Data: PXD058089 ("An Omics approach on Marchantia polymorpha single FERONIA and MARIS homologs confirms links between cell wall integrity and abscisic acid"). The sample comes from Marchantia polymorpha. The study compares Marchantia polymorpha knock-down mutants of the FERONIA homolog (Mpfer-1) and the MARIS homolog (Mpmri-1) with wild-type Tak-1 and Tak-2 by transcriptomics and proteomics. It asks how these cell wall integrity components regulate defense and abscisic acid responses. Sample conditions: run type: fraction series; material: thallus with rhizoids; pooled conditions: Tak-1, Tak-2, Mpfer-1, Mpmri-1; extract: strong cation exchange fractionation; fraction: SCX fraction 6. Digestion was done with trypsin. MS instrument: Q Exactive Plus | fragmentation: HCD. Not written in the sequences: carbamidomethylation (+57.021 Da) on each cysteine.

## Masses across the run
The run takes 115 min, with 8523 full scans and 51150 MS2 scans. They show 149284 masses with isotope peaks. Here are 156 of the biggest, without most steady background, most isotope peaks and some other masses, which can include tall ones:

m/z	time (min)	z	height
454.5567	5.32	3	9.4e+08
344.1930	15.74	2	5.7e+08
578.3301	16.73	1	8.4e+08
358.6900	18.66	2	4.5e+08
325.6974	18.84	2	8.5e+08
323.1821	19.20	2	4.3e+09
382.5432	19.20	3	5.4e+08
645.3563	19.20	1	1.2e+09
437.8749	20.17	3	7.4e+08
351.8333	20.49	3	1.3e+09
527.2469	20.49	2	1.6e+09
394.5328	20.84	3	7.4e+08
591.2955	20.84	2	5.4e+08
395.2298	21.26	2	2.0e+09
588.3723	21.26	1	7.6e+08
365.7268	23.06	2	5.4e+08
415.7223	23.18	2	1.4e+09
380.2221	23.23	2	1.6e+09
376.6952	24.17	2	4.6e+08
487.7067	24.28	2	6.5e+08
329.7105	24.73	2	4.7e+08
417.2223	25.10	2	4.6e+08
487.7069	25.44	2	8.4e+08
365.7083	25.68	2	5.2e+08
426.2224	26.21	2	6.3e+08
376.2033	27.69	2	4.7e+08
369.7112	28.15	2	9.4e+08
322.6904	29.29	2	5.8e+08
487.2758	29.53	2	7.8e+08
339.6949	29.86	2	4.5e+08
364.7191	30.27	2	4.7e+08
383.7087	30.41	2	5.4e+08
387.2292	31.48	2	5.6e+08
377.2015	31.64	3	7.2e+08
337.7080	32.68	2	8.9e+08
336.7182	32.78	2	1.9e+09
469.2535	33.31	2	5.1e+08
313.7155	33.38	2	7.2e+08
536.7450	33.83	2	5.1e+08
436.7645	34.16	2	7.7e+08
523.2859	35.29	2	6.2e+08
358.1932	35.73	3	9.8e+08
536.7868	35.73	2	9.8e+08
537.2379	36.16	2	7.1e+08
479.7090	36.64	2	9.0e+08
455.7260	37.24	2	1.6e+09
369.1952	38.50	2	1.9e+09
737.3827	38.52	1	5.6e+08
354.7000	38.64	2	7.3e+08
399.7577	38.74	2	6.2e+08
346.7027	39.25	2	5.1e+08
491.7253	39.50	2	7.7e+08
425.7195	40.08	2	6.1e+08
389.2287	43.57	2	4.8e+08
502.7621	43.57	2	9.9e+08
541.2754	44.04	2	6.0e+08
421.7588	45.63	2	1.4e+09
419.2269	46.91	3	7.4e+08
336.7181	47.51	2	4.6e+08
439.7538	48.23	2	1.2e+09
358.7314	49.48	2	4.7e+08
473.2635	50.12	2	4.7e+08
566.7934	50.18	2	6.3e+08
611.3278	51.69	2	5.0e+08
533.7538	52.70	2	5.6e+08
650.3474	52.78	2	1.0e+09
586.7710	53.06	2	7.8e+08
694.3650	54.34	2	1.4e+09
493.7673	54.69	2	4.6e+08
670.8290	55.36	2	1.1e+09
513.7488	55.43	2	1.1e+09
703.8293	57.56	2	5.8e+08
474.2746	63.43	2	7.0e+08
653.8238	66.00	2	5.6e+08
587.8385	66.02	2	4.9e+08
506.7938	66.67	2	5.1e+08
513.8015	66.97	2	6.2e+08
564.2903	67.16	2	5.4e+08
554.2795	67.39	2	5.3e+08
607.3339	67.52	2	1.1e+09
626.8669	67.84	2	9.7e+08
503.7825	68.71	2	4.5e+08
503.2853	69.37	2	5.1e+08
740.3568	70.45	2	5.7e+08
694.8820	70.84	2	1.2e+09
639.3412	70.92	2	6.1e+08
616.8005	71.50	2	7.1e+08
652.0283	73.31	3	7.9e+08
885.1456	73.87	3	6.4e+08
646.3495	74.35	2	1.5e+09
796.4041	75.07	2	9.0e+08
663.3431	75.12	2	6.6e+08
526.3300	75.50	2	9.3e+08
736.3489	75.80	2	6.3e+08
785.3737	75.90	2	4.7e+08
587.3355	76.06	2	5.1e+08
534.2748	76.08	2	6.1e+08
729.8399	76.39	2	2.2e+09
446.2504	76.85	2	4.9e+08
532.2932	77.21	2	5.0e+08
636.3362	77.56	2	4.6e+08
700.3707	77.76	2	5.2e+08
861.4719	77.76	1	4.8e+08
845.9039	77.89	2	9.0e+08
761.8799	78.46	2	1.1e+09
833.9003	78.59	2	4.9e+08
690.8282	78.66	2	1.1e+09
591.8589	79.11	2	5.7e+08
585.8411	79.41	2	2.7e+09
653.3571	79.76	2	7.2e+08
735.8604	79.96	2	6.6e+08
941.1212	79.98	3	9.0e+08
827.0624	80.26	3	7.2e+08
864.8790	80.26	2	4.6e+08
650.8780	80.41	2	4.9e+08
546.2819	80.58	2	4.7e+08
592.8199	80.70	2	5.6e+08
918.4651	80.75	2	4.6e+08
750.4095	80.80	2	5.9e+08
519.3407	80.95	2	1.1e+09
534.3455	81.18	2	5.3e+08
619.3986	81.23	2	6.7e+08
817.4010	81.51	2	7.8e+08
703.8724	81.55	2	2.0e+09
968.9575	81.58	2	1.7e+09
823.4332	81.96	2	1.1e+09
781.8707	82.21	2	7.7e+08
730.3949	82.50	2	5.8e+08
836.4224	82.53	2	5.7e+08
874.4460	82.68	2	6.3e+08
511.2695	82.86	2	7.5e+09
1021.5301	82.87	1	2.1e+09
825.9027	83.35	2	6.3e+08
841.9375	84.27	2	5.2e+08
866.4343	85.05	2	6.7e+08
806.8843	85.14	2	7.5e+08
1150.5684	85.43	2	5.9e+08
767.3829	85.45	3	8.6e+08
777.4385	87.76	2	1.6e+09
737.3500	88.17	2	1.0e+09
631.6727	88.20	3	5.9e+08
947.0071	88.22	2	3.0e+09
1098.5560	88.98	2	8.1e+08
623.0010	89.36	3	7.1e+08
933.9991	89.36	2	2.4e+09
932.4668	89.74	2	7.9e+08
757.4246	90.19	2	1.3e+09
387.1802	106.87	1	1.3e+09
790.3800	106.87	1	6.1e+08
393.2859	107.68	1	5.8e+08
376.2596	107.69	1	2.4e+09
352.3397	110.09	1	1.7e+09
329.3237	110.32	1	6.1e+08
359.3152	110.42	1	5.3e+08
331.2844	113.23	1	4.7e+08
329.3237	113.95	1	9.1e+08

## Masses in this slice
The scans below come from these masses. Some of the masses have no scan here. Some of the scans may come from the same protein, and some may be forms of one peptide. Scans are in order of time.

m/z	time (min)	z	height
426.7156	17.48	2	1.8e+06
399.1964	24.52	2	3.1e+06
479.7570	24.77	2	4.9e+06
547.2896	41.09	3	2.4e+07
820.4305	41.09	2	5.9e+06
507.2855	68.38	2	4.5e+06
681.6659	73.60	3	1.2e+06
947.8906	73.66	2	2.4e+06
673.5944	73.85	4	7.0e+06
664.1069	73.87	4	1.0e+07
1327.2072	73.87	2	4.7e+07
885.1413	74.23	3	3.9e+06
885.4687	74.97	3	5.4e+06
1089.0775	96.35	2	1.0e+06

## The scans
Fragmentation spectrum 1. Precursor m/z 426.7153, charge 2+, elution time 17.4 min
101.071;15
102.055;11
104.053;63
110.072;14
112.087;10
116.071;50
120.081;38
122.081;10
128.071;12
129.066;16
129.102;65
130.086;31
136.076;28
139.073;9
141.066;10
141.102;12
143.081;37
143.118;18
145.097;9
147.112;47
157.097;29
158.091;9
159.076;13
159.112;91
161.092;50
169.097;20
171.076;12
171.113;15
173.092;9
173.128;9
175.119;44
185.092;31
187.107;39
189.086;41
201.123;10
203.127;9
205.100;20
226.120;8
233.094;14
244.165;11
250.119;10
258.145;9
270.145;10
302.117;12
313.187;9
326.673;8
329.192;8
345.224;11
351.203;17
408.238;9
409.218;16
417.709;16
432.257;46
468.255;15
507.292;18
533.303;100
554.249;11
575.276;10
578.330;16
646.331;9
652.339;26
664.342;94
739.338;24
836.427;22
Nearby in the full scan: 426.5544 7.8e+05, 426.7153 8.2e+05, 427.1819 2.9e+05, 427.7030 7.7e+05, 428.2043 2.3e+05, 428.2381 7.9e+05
Interpretation: STMTSAVR [90%]
Source protein: Peroxidase (AXG93_2334s1100, A0A176W6Y1)
Annotated peaks:
101.071;15 = ?
102.055;11 = ?
104.053;63 = immonium M
110.072;14 = ?
112.087;10 = immonium R-NH3
116.071;50 = ?
120.081;38 = ?
122.081;10 = ?
128.071;12 = ?
129.066;16 = ?
129.102;65 = ?
130.086;31 = ?
136.076;28 = ?
139.073;9 = ?
141.066;10 = ?
141.102;12 = ?
143.081;37 = ?
143.118;18 = ?
145.097;9 = ?
147.112;47 = ?
157.097;29 = ?
158.091;9 = y1-NH3
159.076;13 = ?
159.112;91 = ?
161.092;50 = a2
169.097;20 = ?
171.076;12 = b2-H2O
171.113;15 = ?
173.092;9 = ?
173.128;9 = ?
175.119;44 = y1
185.092;31 = ?
187.107;39 = ?
189.086;41 = b2
201.123;10 = ?
203.127;9 = ?
205.100;20 = ?
226.120;8 = ?
233.094;14 = ?
244.165;11 = ?
250.119;10 = ?
258.145;9 = int. SAV
270.145;10 = ?
302.117;12 = b3-H2O
313.187;9 = ?
326.673;8 = ?
329.192;8 = ?
345.224;11 = y3
351.203;17 = ?
408.238;9 = ?
409.218;16 = ?
417.709;16 = p-H2O²⁺
432.257;46 = y4
468.255;15 = ?
507.292;18 = ?
533.303;100 = y5
554.249;11 = ?
575.276;10 = ?
578.330;16 = ?
646.331;9 = y6-H2O
652.339;26 = ?
664.342;94 = y6
739.338;24 = ?
836.427;22 = ?

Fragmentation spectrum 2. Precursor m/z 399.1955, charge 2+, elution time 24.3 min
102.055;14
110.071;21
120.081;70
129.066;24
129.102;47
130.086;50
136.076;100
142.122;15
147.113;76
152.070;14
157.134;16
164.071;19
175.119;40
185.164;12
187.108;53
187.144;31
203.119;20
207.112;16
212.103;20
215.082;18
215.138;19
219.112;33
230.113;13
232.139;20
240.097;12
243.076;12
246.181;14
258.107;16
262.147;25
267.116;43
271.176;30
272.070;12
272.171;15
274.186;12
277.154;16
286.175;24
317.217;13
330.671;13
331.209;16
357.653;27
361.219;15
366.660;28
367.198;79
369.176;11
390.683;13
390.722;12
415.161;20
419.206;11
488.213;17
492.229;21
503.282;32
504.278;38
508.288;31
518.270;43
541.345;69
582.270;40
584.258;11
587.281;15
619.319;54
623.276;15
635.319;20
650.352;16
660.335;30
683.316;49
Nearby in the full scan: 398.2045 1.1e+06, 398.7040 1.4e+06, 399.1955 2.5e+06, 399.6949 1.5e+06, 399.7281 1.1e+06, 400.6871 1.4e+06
Interpretation: M[Oxidation]FGEAVK [99%]
Source protein: Uncharacterized protein (Mp_3g21250, A0AAF6B364)
Annotated peaks:
102.055;14 = immonium E
110.071;21 = ?
120.081;70 = immonium F
129.066;24 = ?
129.102;47 = y1-H2O
130.086;50 = y1-NH3
136.076;100 = ?
142.122;15 = ?
147.113;76 = y1
152.070;14 = ?
157.134;16 = ?
164.071;19 = ?
175.119;40 = ?
185.164;12 = ?
187.108;53 = ?
187.144;31 = ?
203.119;20 = ?
207.112;16 = ?
212.103;20 = ?
215.082;18 = ?
215.138;19 = ?
219.112;33 = ?
230.113;13 = ?
232.139;20 = ?
240.097;12 = ?
243.076;12 = ?
246.181;14 = y2
258.107;16 = ?
262.147;25 = ?
267.116;43 = a2
271.176;30 = ?
272.070;12 = ?
272.171;15 = ?
274.186;12 = ?
277.154;16 = ?
286.175;24 = ?
317.217;13 = y3
330.671;13 = ?
331.209;16 = ?
357.653;27 = ?
361.219;15 = ?
366.660;28 = ?
367.198;79 = p-CH4SO²⁺
369.176;11 = ?
390.683;13 = p-NH3²⁺
390.722;12 = ?
415.161;20 = ?
419.206;11 = ?
488.213;17 = b5-CH4SO
492.229;21 = ?
503.282;32 = y5
504.278;38 = ?
508.288;31 = ?
518.270;43 = ?
541.345;69 = ?
582.270;40 = ?
584.258;11 = ?
587.281;15 = b6-CH4SO
619.319;54 = ?
623.276;15 = ?
635.319;20 = ?
650.352;16 = y6
660.335;30 = ?
683.316;49 = ?

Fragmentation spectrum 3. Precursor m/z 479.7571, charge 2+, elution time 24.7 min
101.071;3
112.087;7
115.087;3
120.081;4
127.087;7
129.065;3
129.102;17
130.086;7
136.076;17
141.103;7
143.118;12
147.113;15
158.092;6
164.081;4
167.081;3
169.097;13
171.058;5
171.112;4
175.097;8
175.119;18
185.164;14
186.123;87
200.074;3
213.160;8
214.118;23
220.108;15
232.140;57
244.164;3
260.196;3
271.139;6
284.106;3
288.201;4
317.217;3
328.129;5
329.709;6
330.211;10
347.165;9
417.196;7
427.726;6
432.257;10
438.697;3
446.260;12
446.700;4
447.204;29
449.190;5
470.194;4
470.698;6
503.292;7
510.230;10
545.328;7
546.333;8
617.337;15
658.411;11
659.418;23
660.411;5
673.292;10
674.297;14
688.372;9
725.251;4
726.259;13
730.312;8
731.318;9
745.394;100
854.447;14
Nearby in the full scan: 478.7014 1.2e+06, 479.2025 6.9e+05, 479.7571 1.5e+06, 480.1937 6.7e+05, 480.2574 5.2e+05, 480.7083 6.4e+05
Interpretation: NVGANAGSLR [99%]
Source protein: Peroxidase (AXG93_2334s1100, A0A176W6Y1)
Annotated peaks:
101.071;3 = ?
112.087;7 = immonium R-NH3
115.087;3 = ?
120.081;4 = ?
127.087;7 = ?
129.065;3 = ?
129.102;17 = ?
130.086;7 = ?
136.076;17 = ?
141.103;7 = ?
143.118;12 = ?
147.113;15 = ?
158.092;6 = y1-NH3
164.081;4 = ?
167.081;3 = ?
169.097;13 = ?
171.058;5 = ?
171.112;4 = ?
175.097;8 = ?
175.119;18 = y1
185.164;14 = ?
186.123;87 = a2
200.074;3 = ?
213.160;8 = ?
214.118;23 = b2
220.108;15 = ?
232.140;57 = ?
244.164;3 = ?
260.196;3 = ?
271.139;6 = b3
284.106;3 = ?
288.201;4 = y2
317.217;3 = ?
328.129;5 = ?
329.709;6 = ?
330.211;10 = ?
347.165;9 = ?
417.196;7 = ?
427.726;6 = ?
432.257;10 = y4
438.697;3 = ?
446.260;12 = ?
446.700;4 = ?
447.204;29 = ?
449.190;5 = ?
470.194;4 = ?
470.698;6 = ?
503.292;7 = y5
510.230;10 = b6-NH3
545.328;7 = ?
546.333;8 = ?
617.337;15 = y6
658.411;11 = ?
659.418;23 = ?
660.411;5 = ?
673.292;10 = ?
674.297;14 = ?
688.372;9 = y7
725.251;4 = ?
726.259;13 = ?
730.312;8 = ?
731.318;9 = ?
745.394;100 = y8
854.447;14 = ?

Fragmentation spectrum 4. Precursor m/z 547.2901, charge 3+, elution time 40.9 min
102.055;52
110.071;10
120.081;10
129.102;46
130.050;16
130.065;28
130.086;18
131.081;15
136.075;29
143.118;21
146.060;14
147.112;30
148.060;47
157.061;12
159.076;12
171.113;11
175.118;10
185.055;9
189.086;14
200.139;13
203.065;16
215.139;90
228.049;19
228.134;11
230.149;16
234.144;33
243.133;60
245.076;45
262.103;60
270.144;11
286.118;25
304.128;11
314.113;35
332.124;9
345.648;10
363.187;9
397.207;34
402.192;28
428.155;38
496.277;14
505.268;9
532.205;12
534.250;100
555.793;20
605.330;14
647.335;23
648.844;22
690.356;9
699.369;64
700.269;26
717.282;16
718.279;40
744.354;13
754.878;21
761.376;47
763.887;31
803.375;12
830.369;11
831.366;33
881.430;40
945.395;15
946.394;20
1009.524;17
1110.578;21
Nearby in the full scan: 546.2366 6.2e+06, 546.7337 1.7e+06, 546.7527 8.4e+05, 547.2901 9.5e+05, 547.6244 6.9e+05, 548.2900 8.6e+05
Interpretation: IETSVTKGDNVVYSK [99%]
Source protein: 20 kDa chaperonin, chloroplastic (AXG93_1040s1240, A0A176VF36)
Annotated peaks:
102.055;52 = immonium E
110.071;10 = ?
120.081;10 = ?
129.102;46 = y1-H2O
130.050;16 = ?
130.065;28 = ?
130.086;18 = y1-NH3
131.081;15 = ?
136.075;29 = immonium Y
143.118;21 = ?
146.060;14 = ?
147.112;30 = y1
148.060;47 = ?
157.061;12 = ?
159.076;12 = ?
171.113;11 = ?
175.118;10 = ?
185.055;9 = ?
189.086;14 = ?
200.139;13 = ?
203.065;16 = ?
215.139;90 = a2
228.049;19 = ?
228.134;11 = ?
230.149;16 = ?
234.144;33 = y2
243.133;60 = b2
245.076;45 = ?
262.103;60 = ?
270.144;11 = ?
286.118;25 = ?
304.128;11 = ?
314.113;35 = ?
332.124;9 = ?
345.648;10 = ?
363.187;9 = ?
397.207;34 = y3
402.192;28 = ?
428.155;38 = ?
496.277;14 = y4
505.268;9 = y9²⁺
532.205;12 = ?
534.250;100 = ?
555.793;20 = y10²⁺
605.330;14 = y11²⁺
647.335;23 = ?
648.844;22 = y12²⁺
690.356;9 = y13-H2O²⁺
699.369;64 = y13²⁺
700.269;26 = ?
717.282;16 = ?
718.279;40 = ?
744.354;13 = ?
754.878;21 = y14-H2O²⁺
761.376;47 = ?
763.887;31 = y14²⁺
803.375;12 = ?
830.369;11 = ?
831.366;33 = ?
881.430;40 = y8
945.395;15 = ?
946.394;20 = ?
1009.524;17 = y9
1110.578;21 = y10

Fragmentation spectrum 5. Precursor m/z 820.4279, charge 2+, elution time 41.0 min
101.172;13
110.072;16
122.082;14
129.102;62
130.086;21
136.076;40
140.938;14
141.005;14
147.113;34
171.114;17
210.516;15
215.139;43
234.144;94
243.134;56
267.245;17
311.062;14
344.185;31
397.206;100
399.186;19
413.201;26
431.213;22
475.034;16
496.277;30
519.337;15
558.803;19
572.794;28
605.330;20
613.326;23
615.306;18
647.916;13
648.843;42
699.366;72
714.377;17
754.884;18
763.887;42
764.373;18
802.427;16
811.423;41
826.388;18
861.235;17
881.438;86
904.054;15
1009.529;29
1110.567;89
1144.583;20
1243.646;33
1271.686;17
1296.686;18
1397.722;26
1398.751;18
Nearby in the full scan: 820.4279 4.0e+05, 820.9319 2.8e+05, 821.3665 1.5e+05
Same neutral mass as scan 4, at another charge and at about the same time. Shared peaks include scan 4's y4, y8, y9, y10, y11²⁺, y12²⁺, y13²⁺ and y14²⁺.
Interpretation: IETSVTKGDNVVYSK [99%]
Source protein: 20 kDa chaperonin, chloroplastic (AXG93_1040s1240, A0A176VF36)
Annotated peaks:
101.172;13 = ?
110.072;16 = ?
122.082;14 = ?
129.102;62 = y1-H2O
130.086;21 = y1-NH3
136.076;40 = immonium Y
140.938;14 = ?
141.005;14 = ?
147.113;34 = y1
171.114;17 = ?
210.516;15 = ?
215.139;43 = a2
234.144;94 = y2
243.134;56 = b2
267.245;17 = ?
311.062;14 = ?
344.185;31 = b3
397.206;100 = y3
399.186;19 = ?
413.201;26 = b4-H2O
431.213;22 = b4
475.034;16 = ?
496.277;30 = y4
519.337;15 = ?
558.803;19 = ?
572.794;28 = b11²⁺
605.330;20 = y11²⁺
613.326;23 = b6-H2O
615.306;18 = ?
647.916;13 = ?
648.843;42 = y12²⁺
699.366;72 = y13²⁺
714.377;17 = ?
754.884;18 = y14-H2O²⁺
763.887;42 = y14²⁺
764.373;18 = ?
802.427;16 = ?
811.423;41 = p-H2O²⁺
826.388;18 = ?
861.235;17 = ?
881.438;86 = y8
904.054;15 = ?
1009.529;29 = y9
1110.567;89 = y10
1144.583;20 = b11
1243.646;33 = b12
1271.686;17 = ?
1296.686;18 = y12
1397.722;26 = y13
1398.751;18 = ?

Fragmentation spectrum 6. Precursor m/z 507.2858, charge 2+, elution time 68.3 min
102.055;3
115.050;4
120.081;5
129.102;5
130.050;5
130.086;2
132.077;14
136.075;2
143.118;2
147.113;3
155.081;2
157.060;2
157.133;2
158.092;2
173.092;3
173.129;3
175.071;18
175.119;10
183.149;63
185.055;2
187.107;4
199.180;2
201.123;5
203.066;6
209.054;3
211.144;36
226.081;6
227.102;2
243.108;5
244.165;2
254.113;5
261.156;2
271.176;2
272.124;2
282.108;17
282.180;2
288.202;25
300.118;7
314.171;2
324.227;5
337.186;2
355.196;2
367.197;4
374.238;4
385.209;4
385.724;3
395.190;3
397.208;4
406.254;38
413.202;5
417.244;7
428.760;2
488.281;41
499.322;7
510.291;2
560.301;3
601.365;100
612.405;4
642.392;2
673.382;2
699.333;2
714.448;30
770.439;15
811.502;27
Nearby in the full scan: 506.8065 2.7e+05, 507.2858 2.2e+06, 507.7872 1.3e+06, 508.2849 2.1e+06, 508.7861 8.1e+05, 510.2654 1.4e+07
Interpretation: DSPIIAEIR [99%]
Source protein: Uncharacterized protein (Mp_3g21250, A0AAF6B364)
Annotated peaks:
102.055;3 = immonium E
115.050;4 = ?
120.081;5 = ?
129.102;5 = ?
130.050;5 = ?
130.086;2 = ?
132.077;14 = ?
136.075;2 = ?
143.118;2 = ?
147.113;3 = ?
155.081;2 = ?
157.060;2 = ?
157.133;2 = ?
158.092;2 = y1-NH3
173.092;3 = ?
173.129;3 = ?
175.071;18 = a2
175.119;10 = y1
183.149;63 = int. PI-CO
185.055;2 = b2-H2O
187.107;4 = ?
199.180;2 = ?
201.123;5 = ?
203.066;6 = b2
209.054;3 = ?
211.144;36 = int. PI
226.081;6 = ?
227.102;2 = ?
243.108;5 = ?
244.165;2 = ?
254.113;5 = ?
261.156;2 = ?
271.176;2 = y2-NH3
272.124;2 = a3
282.108;17 = b3-H2O
282.180;2 = ?
288.202;25 = y2
300.118;7 = b3
314.171;2 = int. IAE
324.227;5 = int. PII
337.186;2 = ?
355.196;2 = ?
367.197;4 = ?
374.238;4 = ?
385.209;4 = a4
385.724;3 = ?
395.190;3 = b4-H2O
397.208;4 = ?
406.254;38 = y7²⁺
413.202;5 = b4
417.244;7 = y3
428.760;2 = ?
488.281;41 = y4
499.322;7 = ?
510.291;2 = ?
560.301;3 = ?
601.365;100 = y5
612.405;4 = ?
642.392;2 = ?
673.382;2 = ?
699.333;2 = ?
714.448;30 = y6
770.439;15 = ?
811.502;27 = y7

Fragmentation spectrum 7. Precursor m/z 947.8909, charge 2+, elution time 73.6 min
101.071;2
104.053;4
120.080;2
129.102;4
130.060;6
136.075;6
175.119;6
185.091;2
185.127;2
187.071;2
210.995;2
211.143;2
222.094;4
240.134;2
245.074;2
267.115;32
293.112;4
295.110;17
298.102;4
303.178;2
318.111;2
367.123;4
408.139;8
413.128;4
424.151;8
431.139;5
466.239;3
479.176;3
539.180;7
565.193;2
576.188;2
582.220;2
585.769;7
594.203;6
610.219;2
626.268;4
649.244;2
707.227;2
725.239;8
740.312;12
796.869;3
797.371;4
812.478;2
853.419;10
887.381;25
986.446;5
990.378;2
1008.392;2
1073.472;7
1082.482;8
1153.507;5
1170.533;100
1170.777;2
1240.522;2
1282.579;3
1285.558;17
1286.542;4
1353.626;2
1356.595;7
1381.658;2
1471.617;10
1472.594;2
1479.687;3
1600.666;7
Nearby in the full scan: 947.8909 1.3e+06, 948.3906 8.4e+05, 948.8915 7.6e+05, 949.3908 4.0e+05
Interpretation: MYEDADPSVFNCYQR [99%]
Source protein: Glutathione S-transferase 3, mitochondrial (AXG93_4295s1840, A0A176WAM9)
Annotated peaks:
101.071;2 = immonium Q
104.053;4 = immonium M
120.080;2 = immonium F
129.102;4 = ?
130.060;6 = ?
136.075;6 = immonium Y
175.119;6 = y1
185.091;2 = int. PS
185.127;2 = ?
187.071;2 = int. DA
210.995;2 = ?
211.143;2 = ?
222.094;4 = ?
240.134;2 = ?
245.074;2 = int. ED
267.115;32 = a2
293.112;4 = int. YE
295.110;17 = b2
298.102;4 = ?
303.178;2 = y2
318.111;2 = ?
367.123;4 = ?
408.139;8 = int. YED
413.128;4 = ?
424.151;8 = b3
431.139;5 = int. EDAD
466.239;3 = y3
479.176;3 = int. YEDA
539.180;7 = b4
565.193;2 = ?
576.188;2 = ?
582.220;2 = a5
585.769;7 = y9²⁺
594.203;6 = ?
610.219;2 = b5
626.268;4 = y4
649.244;2 = ?
707.227;2 = b6-H2O
725.239;8 = b6
740.312;12 = y5
796.869;3 = ?
797.371;4 = ?
812.478;2 = ?
853.419;10 = ?
887.381;25 = y6
986.446;5 = y7
990.378;2 = b9-H2O
1008.392;2 = b9
1073.472;7 = y8
1082.482;8 = ?
1153.507;5 = y9-NH3
1170.533;100 = y9
1170.777;2 = ?
1240.522;2 = ?
1282.579;3 = ?
1285.558;17 = y10
1286.542;4 = ?
1353.626;2 = ?
1356.595;7 = y11
1381.658;2 = ?
1471.617;10 = y12
1472.594;2 = ?
1479.687;3 = ?
1600.666;7 = y13

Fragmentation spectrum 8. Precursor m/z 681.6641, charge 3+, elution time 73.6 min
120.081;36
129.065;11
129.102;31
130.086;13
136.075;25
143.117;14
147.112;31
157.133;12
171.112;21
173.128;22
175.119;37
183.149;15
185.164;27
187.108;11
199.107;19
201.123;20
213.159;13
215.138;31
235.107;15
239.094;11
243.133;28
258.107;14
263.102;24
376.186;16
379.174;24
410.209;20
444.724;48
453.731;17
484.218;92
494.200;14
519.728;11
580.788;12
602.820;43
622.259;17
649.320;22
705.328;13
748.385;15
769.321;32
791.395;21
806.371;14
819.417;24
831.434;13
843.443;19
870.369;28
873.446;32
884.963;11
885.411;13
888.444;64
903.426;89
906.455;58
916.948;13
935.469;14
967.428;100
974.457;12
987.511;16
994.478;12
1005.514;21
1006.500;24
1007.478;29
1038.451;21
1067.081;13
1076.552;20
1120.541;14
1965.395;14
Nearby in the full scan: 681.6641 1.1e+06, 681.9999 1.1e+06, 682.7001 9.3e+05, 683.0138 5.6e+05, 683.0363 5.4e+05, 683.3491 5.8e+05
Interpretation: KIDEYVASVAPTFQDGM[Oxidation]R [99%]
Source protein: Uncharacterized protein (Mp_3g21250, A0AAF6B364)
Annotated peaks:
120.081;36 = immonium F
129.065;11 = ?
129.102;31 = ?
130.086;13 = ?
136.075;25 = immonium Y
143.117;14 = int. VA-CO
147.112;31 = ?
157.133;12 = ?
171.112;21 = int. VA
173.128;22 = ?
175.119;37 = y1
183.149;15 = ?
185.164;27 = ?
187.108;11 = int. SV
199.107;19 = int. PT
201.123;20 = ?
213.159;13 = ?
215.138;31 = ?
235.107;15 = ?
239.094;11 = y4-NH3²⁺
243.133;28 = ?
258.107;14 = ?
263.102;24 = ?
376.186;16 = ?
379.174;24 = y3
410.209;20 = b7²⁺
444.724;48 = b8-H2O²⁺
453.731;17 = b8²⁺
484.218;92 = y8²⁺
494.200;14 = y4
519.728;11 = y9²⁺
580.788;12 = ?
602.820;43 = ?
622.259;17 = y5
649.320;22 = b5
705.328;13 = y6-CH4SO
748.385;15 = b6
769.321;32 = y6
791.395;21 = ?
806.371;14 = y7-CH4SO
819.417;24 = b7
831.434;13 = ?
843.443;19 = ?
870.369;28 = y7
873.446;32 = ?
884.963;11 = ?
885.411;13 = ?
888.444;64 = b8-H2O
903.426;89 = y8-CH4SO
906.455;58 = b8
916.948;13 = ?
935.469;14 = ?
967.428;100 = y8
974.457;12 = ?
987.511;16 = b9-H2O
994.478;12 = ?
1005.514;21 = b9
1006.500;24 = ?
1007.478;29 = ?
1038.451;21 = y9
1067.081;13 = ?
1076.552;20 = b10
1120.541;14 = ?
1965.395;14 = ?

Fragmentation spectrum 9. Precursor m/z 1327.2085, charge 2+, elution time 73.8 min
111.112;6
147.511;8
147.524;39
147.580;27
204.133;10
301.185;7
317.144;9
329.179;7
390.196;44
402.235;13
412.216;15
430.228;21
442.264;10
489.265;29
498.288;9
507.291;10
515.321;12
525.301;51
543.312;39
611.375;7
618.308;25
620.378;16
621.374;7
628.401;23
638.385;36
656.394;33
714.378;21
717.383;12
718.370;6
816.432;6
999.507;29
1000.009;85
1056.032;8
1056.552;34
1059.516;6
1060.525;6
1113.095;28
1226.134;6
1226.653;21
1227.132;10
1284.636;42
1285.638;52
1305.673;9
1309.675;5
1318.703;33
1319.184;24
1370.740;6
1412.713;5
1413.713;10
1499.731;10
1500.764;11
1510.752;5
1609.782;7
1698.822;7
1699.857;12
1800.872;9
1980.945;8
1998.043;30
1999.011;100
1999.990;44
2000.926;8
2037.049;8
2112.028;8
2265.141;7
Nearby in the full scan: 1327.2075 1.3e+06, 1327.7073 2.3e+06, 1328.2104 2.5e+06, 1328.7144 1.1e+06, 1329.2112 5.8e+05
Interpretation: TTGGILLPTTAQSKPQGGEVVEVGEGK [99%]
Source protein: 20 kDa chaperonin, chloroplastic (AXG93_1040s1240, A0A176VF36)
Annotated peaks:
111.112;6 = ?
147.511;8 = ?
147.524;39 = ?
147.580;27 = ?
204.133;10 = y2
301.185;7 = ?
317.144;9 = b4
329.179;7 = int. TGGI
390.196;44 = y4
402.235;13 = a5
412.216;15 = b5-H2O
430.228;21 = b5
442.264;10 = ?
489.265;29 = y5
498.288;9 = ?
507.291;10 = ?
515.321;12 = ?
525.301;51 = b6-H2O
543.312;39 = b6
611.375;7 = ?
618.308;25 = y6
620.378;16 = ?
621.374;7 = ?
628.401;23 = a7
638.385;36 = b7-H2O
656.394;33 = b7
714.378;21 = ?
717.383;12 = y7
718.370;6 = ?
816.432;6 = y8
999.507;29 = y20²⁺
1000.009;85 = ?
1056.032;8 = ?
1056.552;34 = ?
1059.516;6 = y11
1060.525;6 = y11 13C
1113.095;28 = ?
1226.134;6 = ?
1226.653;21 = ?
1227.132;10 = ?
1284.636;42 = y13
1285.638;52 = y13 13C
1305.673;9 = ?
1309.675;5 = ?
1318.703;33 = ?
1319.184;24 = ?
1370.740;6 = ?
1412.713;5 = y14
1413.713;10 = ?
1499.731;10 = ?
1500.764;11 = ?
1510.752;5 = ?
1609.782;7 = ?
1698.822;7 = ?
1699.857;12 = ?
1800.872;9 = ?
1980.945;8 = ?
1998.043;30 = ?
1999.011;100 = ?
1999.990;44 = ?
2000.926;8 = ?
2037.049;8 = ?
2112.028;8 = ?
2265.141;7 = ?

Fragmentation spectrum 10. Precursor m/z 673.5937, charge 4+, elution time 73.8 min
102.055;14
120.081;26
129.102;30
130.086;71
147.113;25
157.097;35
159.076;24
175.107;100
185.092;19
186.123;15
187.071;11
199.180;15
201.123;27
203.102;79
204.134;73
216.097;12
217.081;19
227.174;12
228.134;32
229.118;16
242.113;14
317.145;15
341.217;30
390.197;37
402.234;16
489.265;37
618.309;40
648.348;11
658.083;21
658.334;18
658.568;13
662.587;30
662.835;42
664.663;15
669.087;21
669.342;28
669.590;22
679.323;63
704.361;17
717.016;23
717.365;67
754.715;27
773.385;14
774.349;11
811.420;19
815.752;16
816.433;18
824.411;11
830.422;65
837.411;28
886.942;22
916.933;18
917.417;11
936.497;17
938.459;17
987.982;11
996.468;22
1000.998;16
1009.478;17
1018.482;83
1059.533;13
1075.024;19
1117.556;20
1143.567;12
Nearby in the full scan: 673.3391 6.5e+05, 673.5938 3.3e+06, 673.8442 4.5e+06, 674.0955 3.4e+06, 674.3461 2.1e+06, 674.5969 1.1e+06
Interpretation: no confident match

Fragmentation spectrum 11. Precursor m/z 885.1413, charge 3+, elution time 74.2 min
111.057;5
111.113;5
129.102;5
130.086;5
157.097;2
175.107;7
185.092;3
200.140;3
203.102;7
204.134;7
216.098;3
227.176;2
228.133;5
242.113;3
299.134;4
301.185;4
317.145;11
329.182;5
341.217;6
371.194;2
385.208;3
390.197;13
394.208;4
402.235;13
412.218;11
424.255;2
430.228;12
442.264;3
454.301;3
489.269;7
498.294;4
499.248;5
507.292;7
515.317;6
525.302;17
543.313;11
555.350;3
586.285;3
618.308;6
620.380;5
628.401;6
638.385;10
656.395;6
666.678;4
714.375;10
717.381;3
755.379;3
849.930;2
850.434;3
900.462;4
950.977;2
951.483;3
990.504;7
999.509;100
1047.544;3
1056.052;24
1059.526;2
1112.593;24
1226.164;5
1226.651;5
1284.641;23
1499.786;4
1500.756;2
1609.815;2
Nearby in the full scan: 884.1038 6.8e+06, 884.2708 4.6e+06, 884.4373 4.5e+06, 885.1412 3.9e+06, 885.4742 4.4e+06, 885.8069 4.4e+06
The same neutral mass as scan 9, at another charge and at about the same time. Shared peaks include that scan's y2, y4, y5, y6, y7, y11, y13 and y20²⁺.
Interpretation: TTGGILLPTTAQSKPQGGEVVEVGEGK [99%]
Source protein: 20 kDa chaperonin, chloroplastic (AXG93_1040s1240, A0A176VF36)
Annotated peaks:
111.057;5 = ?
111.113;5 = ?
129.102;5 = y1-H2O
130.086;5 = y1-NH3
157.097;2 = int. VG
175.107;7 = a2
185.092;3 = b2-H2O
200.140;3 = ?
203.102;7 = b2
204.134;7 = y2
216.098;3 = int. QS
227.176;2 = int. IL
228.133;5 = int. GGI
242.113;3 = b3-H2O
299.134;4 = b4-H2O
301.185;4 = ?
317.145;11 = b4
329.182;5 = int. TGGI
341.217;6 = int. GGIL
371.194;2 = int. PTTA
385.208;3 = int. GEVV
390.197;13 = y4
394.208;4 = ?
402.235;13 = a5
412.218;11 = b5-H2O
424.255;2 = ?
430.228;12 = b5
442.264;3 = ?
454.301;3 = ?
489.269;7 = y5
498.294;4 = ?
499.248;5 = int. PTTAQ
507.292;7 = ?
515.317;6 = a6
525.302;17 = b6-H2O
543.313;11 = b6
555.350;3 = ?
586.285;3 = int. PTTAQS
618.308;6 = y6
620.380;5 = ?
628.401;6 = a7
638.385;10 = b7-H2O
656.395;6 = b7
666.678;4 = ?
714.375;10 = ?
717.381;3 = y7
755.379;3 = ?
849.930;2 = y17²⁺
850.434;3 = y17²⁺ 13C
900.462;4 = y18²⁺
950.977;2 = y19²⁺
951.483;3 = y19²⁺ 13C
990.504;7 = y20-H2O²⁺
999.509;100 = y20²⁺
1047.544;3 = y21-NH3²⁺
1056.052;24 = y21²⁺
1059.526;2 = y11
1112.593;24 = y22²⁺
1226.164;5 = y25²⁺
1226.651;5 = ?
1284.641;23 = y13
1499.786;4 = ?
1500.756;2 = ?
1609.815;2 = y16-H2O

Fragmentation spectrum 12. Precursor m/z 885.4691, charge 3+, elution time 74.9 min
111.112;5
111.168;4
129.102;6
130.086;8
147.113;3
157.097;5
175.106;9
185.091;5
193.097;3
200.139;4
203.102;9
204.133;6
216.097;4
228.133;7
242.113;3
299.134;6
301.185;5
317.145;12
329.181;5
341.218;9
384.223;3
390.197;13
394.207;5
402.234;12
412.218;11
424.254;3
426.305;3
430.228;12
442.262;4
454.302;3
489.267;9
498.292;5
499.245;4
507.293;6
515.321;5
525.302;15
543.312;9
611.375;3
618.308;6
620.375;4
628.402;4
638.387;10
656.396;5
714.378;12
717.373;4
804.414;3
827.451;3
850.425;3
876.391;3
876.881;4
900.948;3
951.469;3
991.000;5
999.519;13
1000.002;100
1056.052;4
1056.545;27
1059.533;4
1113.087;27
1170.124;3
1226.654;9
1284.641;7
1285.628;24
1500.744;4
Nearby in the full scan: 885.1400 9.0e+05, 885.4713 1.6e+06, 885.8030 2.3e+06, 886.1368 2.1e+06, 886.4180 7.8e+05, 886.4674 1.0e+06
Compared with scan 9, the neutral mass is about 0.98 Da heavier. The peaks in common include that scan's b6, b7, y2, y4, y5, y6, y7 and y11. Moved by the same mass, divided by the ion's charge: scan 9's y13 to 1285.63, y20²⁺ to 1000.00.
Interpretation: TTGGILLPTTAQSKPQ[Deamidated]GGEVVEVGEGK [85%]; or TTGGILLPTTAQ[Deamidated]SKPQGGEVVEVGEGK [10%]
These differ only in where the modification sits.
Source protein: 20 kDa chaperonin, chloroplastic (AXG93_1040s1240, A0A176VF36)
Annotated peaks, assuming the first:
111.112;5 = ?
111.168;4 = ?
129.102;6 = y1-H2O
130.086;8 = y1-NH3
147.113;3 = y1
157.097;5 = int. VG
175.106;9 = a2
185.091;5 = b2-H2O
193.097;3 = ?
200.139;4 = ?
203.102;9 = b2
204.133;6 = y2
216.097;4 = int. QS
228.133;7 = int. GGI
242.113;3 = b3-H2O
299.134;6 = b4-H2O
301.185;5 = ?
317.145;12 = b4
329.181;5 = int. TGGI
341.218;9 = int. GGIL
384.223;3 = ?
390.197;13 = y4
394.207;5 = ?
402.234;12 = a5
412.218;11 = b5-H2O
424.254;3 = ?
426.305;3 = ?
430.228;12 = b5
442.262;4 = ?
454.302;3 = ?
489.267;9 = y5
498.292;5 = ?
499.245;4 = ?
507.293;6 = ?
515.321;5 = a6
525.302;15 = b6-H2O
543.312;9 = b6
611.375;3 = ?
618.308;6 = y6
620.375;4 = ?
628.402;4 = a7
638.387;10 = b7-H2O
656.396;5 = b7
714.378;12 = ?
717.373;4 = y7
804.414;3 = ?
827.451;3 = ?
850.425;3 = y17²⁺
876.391;3 = ?
876.881;4 = ?
900.948;3 = y18²⁺
951.469;3 = y19²⁺
991.000;5 = y20-H2O²⁺
999.519;13 = ?
1000.002;100 = y20²⁺
1056.052;4 = ?
1056.545;27 = y21²⁺
1059.533;4 = y11
1113.087;27 = y22²⁺
1170.124;3 = ?
1226.654;9 = y25²⁺
1284.641;7 = ?
1285.628;24 = y13
1500.744;4 = y15

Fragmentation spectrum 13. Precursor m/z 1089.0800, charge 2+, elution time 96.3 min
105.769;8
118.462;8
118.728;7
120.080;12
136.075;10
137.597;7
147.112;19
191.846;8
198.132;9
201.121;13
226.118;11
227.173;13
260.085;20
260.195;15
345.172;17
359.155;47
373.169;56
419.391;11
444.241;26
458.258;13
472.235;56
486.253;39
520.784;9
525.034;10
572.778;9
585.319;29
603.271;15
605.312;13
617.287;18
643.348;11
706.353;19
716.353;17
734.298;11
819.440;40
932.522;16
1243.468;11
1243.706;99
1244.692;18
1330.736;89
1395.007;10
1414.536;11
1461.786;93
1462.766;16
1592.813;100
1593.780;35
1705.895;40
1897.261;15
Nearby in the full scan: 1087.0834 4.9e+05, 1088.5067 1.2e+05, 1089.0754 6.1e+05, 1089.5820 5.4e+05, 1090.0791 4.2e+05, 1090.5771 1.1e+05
Interpretation: VSGDIIMMSPTLIITTDELK [99%]
Source protein: Uncharacterized protein (Mp_3g21250, A0AAF6B364)
Annotated peaks:
105.769;8 = ?
118.462;8 = ?
118.728;7 = ?
120.080;12 = ?
136.075;10 = ?
137.597;7 = ?
147.112;19 = y1
191.846;8 = ?
198.132;9 = ?
201.121;13 = ?
226.118;11 = b3-H2O
227.173;13 = int. II
260.085;20 = int. SGD
260.195;15 = y2
345.172;17 = ?
359.155;47 = b4
373.169;56 = int. SGDI
419.391;11 = ?
444.241;26 = a5
458.258;13 = ?
472.235;56 = b5
486.253;39 = y4-H2O
520.784;9 = ?
525.034;10 = ?
572.778;9 = ?
585.319;29 = b6
603.271;15 = ?
605.312;13 = y5
617.287;18 = ?
643.348;11 = ?
706.353;19 = y6
716.353;17 = b7
734.298;11 = ?
819.440;40 = y7
932.522;16 = y8
1243.468;11 = ?
1243.706;99 = y11
1244.692;18 = ?
1330.736;89 = y12
1395.007;10 = ?
1414.536;11 = ?
1461.786;93 = y13
1462.766;16 = ?
1592.813;100 = y14
1593.780;35 = ?
1705.895;40 = y15
1897.261;15 = ?

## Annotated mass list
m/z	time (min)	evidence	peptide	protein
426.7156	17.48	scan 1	STMTSAVR	Peroxidase (A0A176W6Y1)
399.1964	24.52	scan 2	M[Oxidation]FGEAVK	Uncharacterized protein (A0AAF6B364)
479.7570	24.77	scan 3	NVGANAGSLR	Peroxidase (A0A176W6Y1)
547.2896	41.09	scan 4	IETSVTKGDNVVYSK	20 kDa chaperonin, chloroplastic (A0A176VF36)
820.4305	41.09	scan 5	IETSVTKGDNVVYSK	20 kDa chaperonin, chloroplastic (A0A176VF36)
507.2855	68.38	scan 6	DSPIIAEIR	Uncharacterized protein (A0AAF6B364)
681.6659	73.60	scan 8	KIDEYVASVAPTFQDGM[Oxidation]R	Uncharacterized protein (A0AAF6B364)
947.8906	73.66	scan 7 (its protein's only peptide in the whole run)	MYEDADPSVFNCYQR	Glutathione S-transferase 3, mitochondrial (A0A176WAM9) (rests on one peptide)
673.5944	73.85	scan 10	no label	-
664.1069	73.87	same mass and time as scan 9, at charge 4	TTGGILLPTTAQSKPQGGEVVEVGEGK	20 kDa chaperonin, chloroplastic (A0A176VF36)
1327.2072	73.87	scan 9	TTGGILLPTTAQSKPQGGEVVEVGEGK	20 kDa chaperonin, chloroplastic (A0A176VF36)
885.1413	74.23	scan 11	TTGGILLPTTAQSKPQGGEVVEVGEGK	20 kDa chaperonin, chloroplastic (A0A176VF36)
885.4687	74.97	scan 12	TTGGILLPTTAQSKPQ[Deamidated]GGEVVEVGEGK (site uncertain)	20 kDa chaperonin, chloroplastic (A0A176VF36)
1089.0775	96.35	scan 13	VSGDIIMMSPTLIITTDELK	Uncharacterized protein (A0AAF6B364)

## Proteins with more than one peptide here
- Scans 1 and 3: 2 peptides of Peroxidase (AXG93_2334s1100, A0A176W6Y1). These scans cover residues 49-56 and 97-106 of its 333 residues.
- Scans 2, 6, 8 and 13: 4 peptides of Uncharacterized protein (Mp_3g21250, A0AAF6B364). These scans cover residues 417-434, 438-446, 488-507 and 512-518 of its 531 residues.
- Scans 4, 5, 9, 11 and 12: 2 peptides of 20 kDa chaperonin, chloroplastic (AXG93_1040s1240, A0A176VF36). These scans cover residues 80-106 and 113-127 of its 253 residues.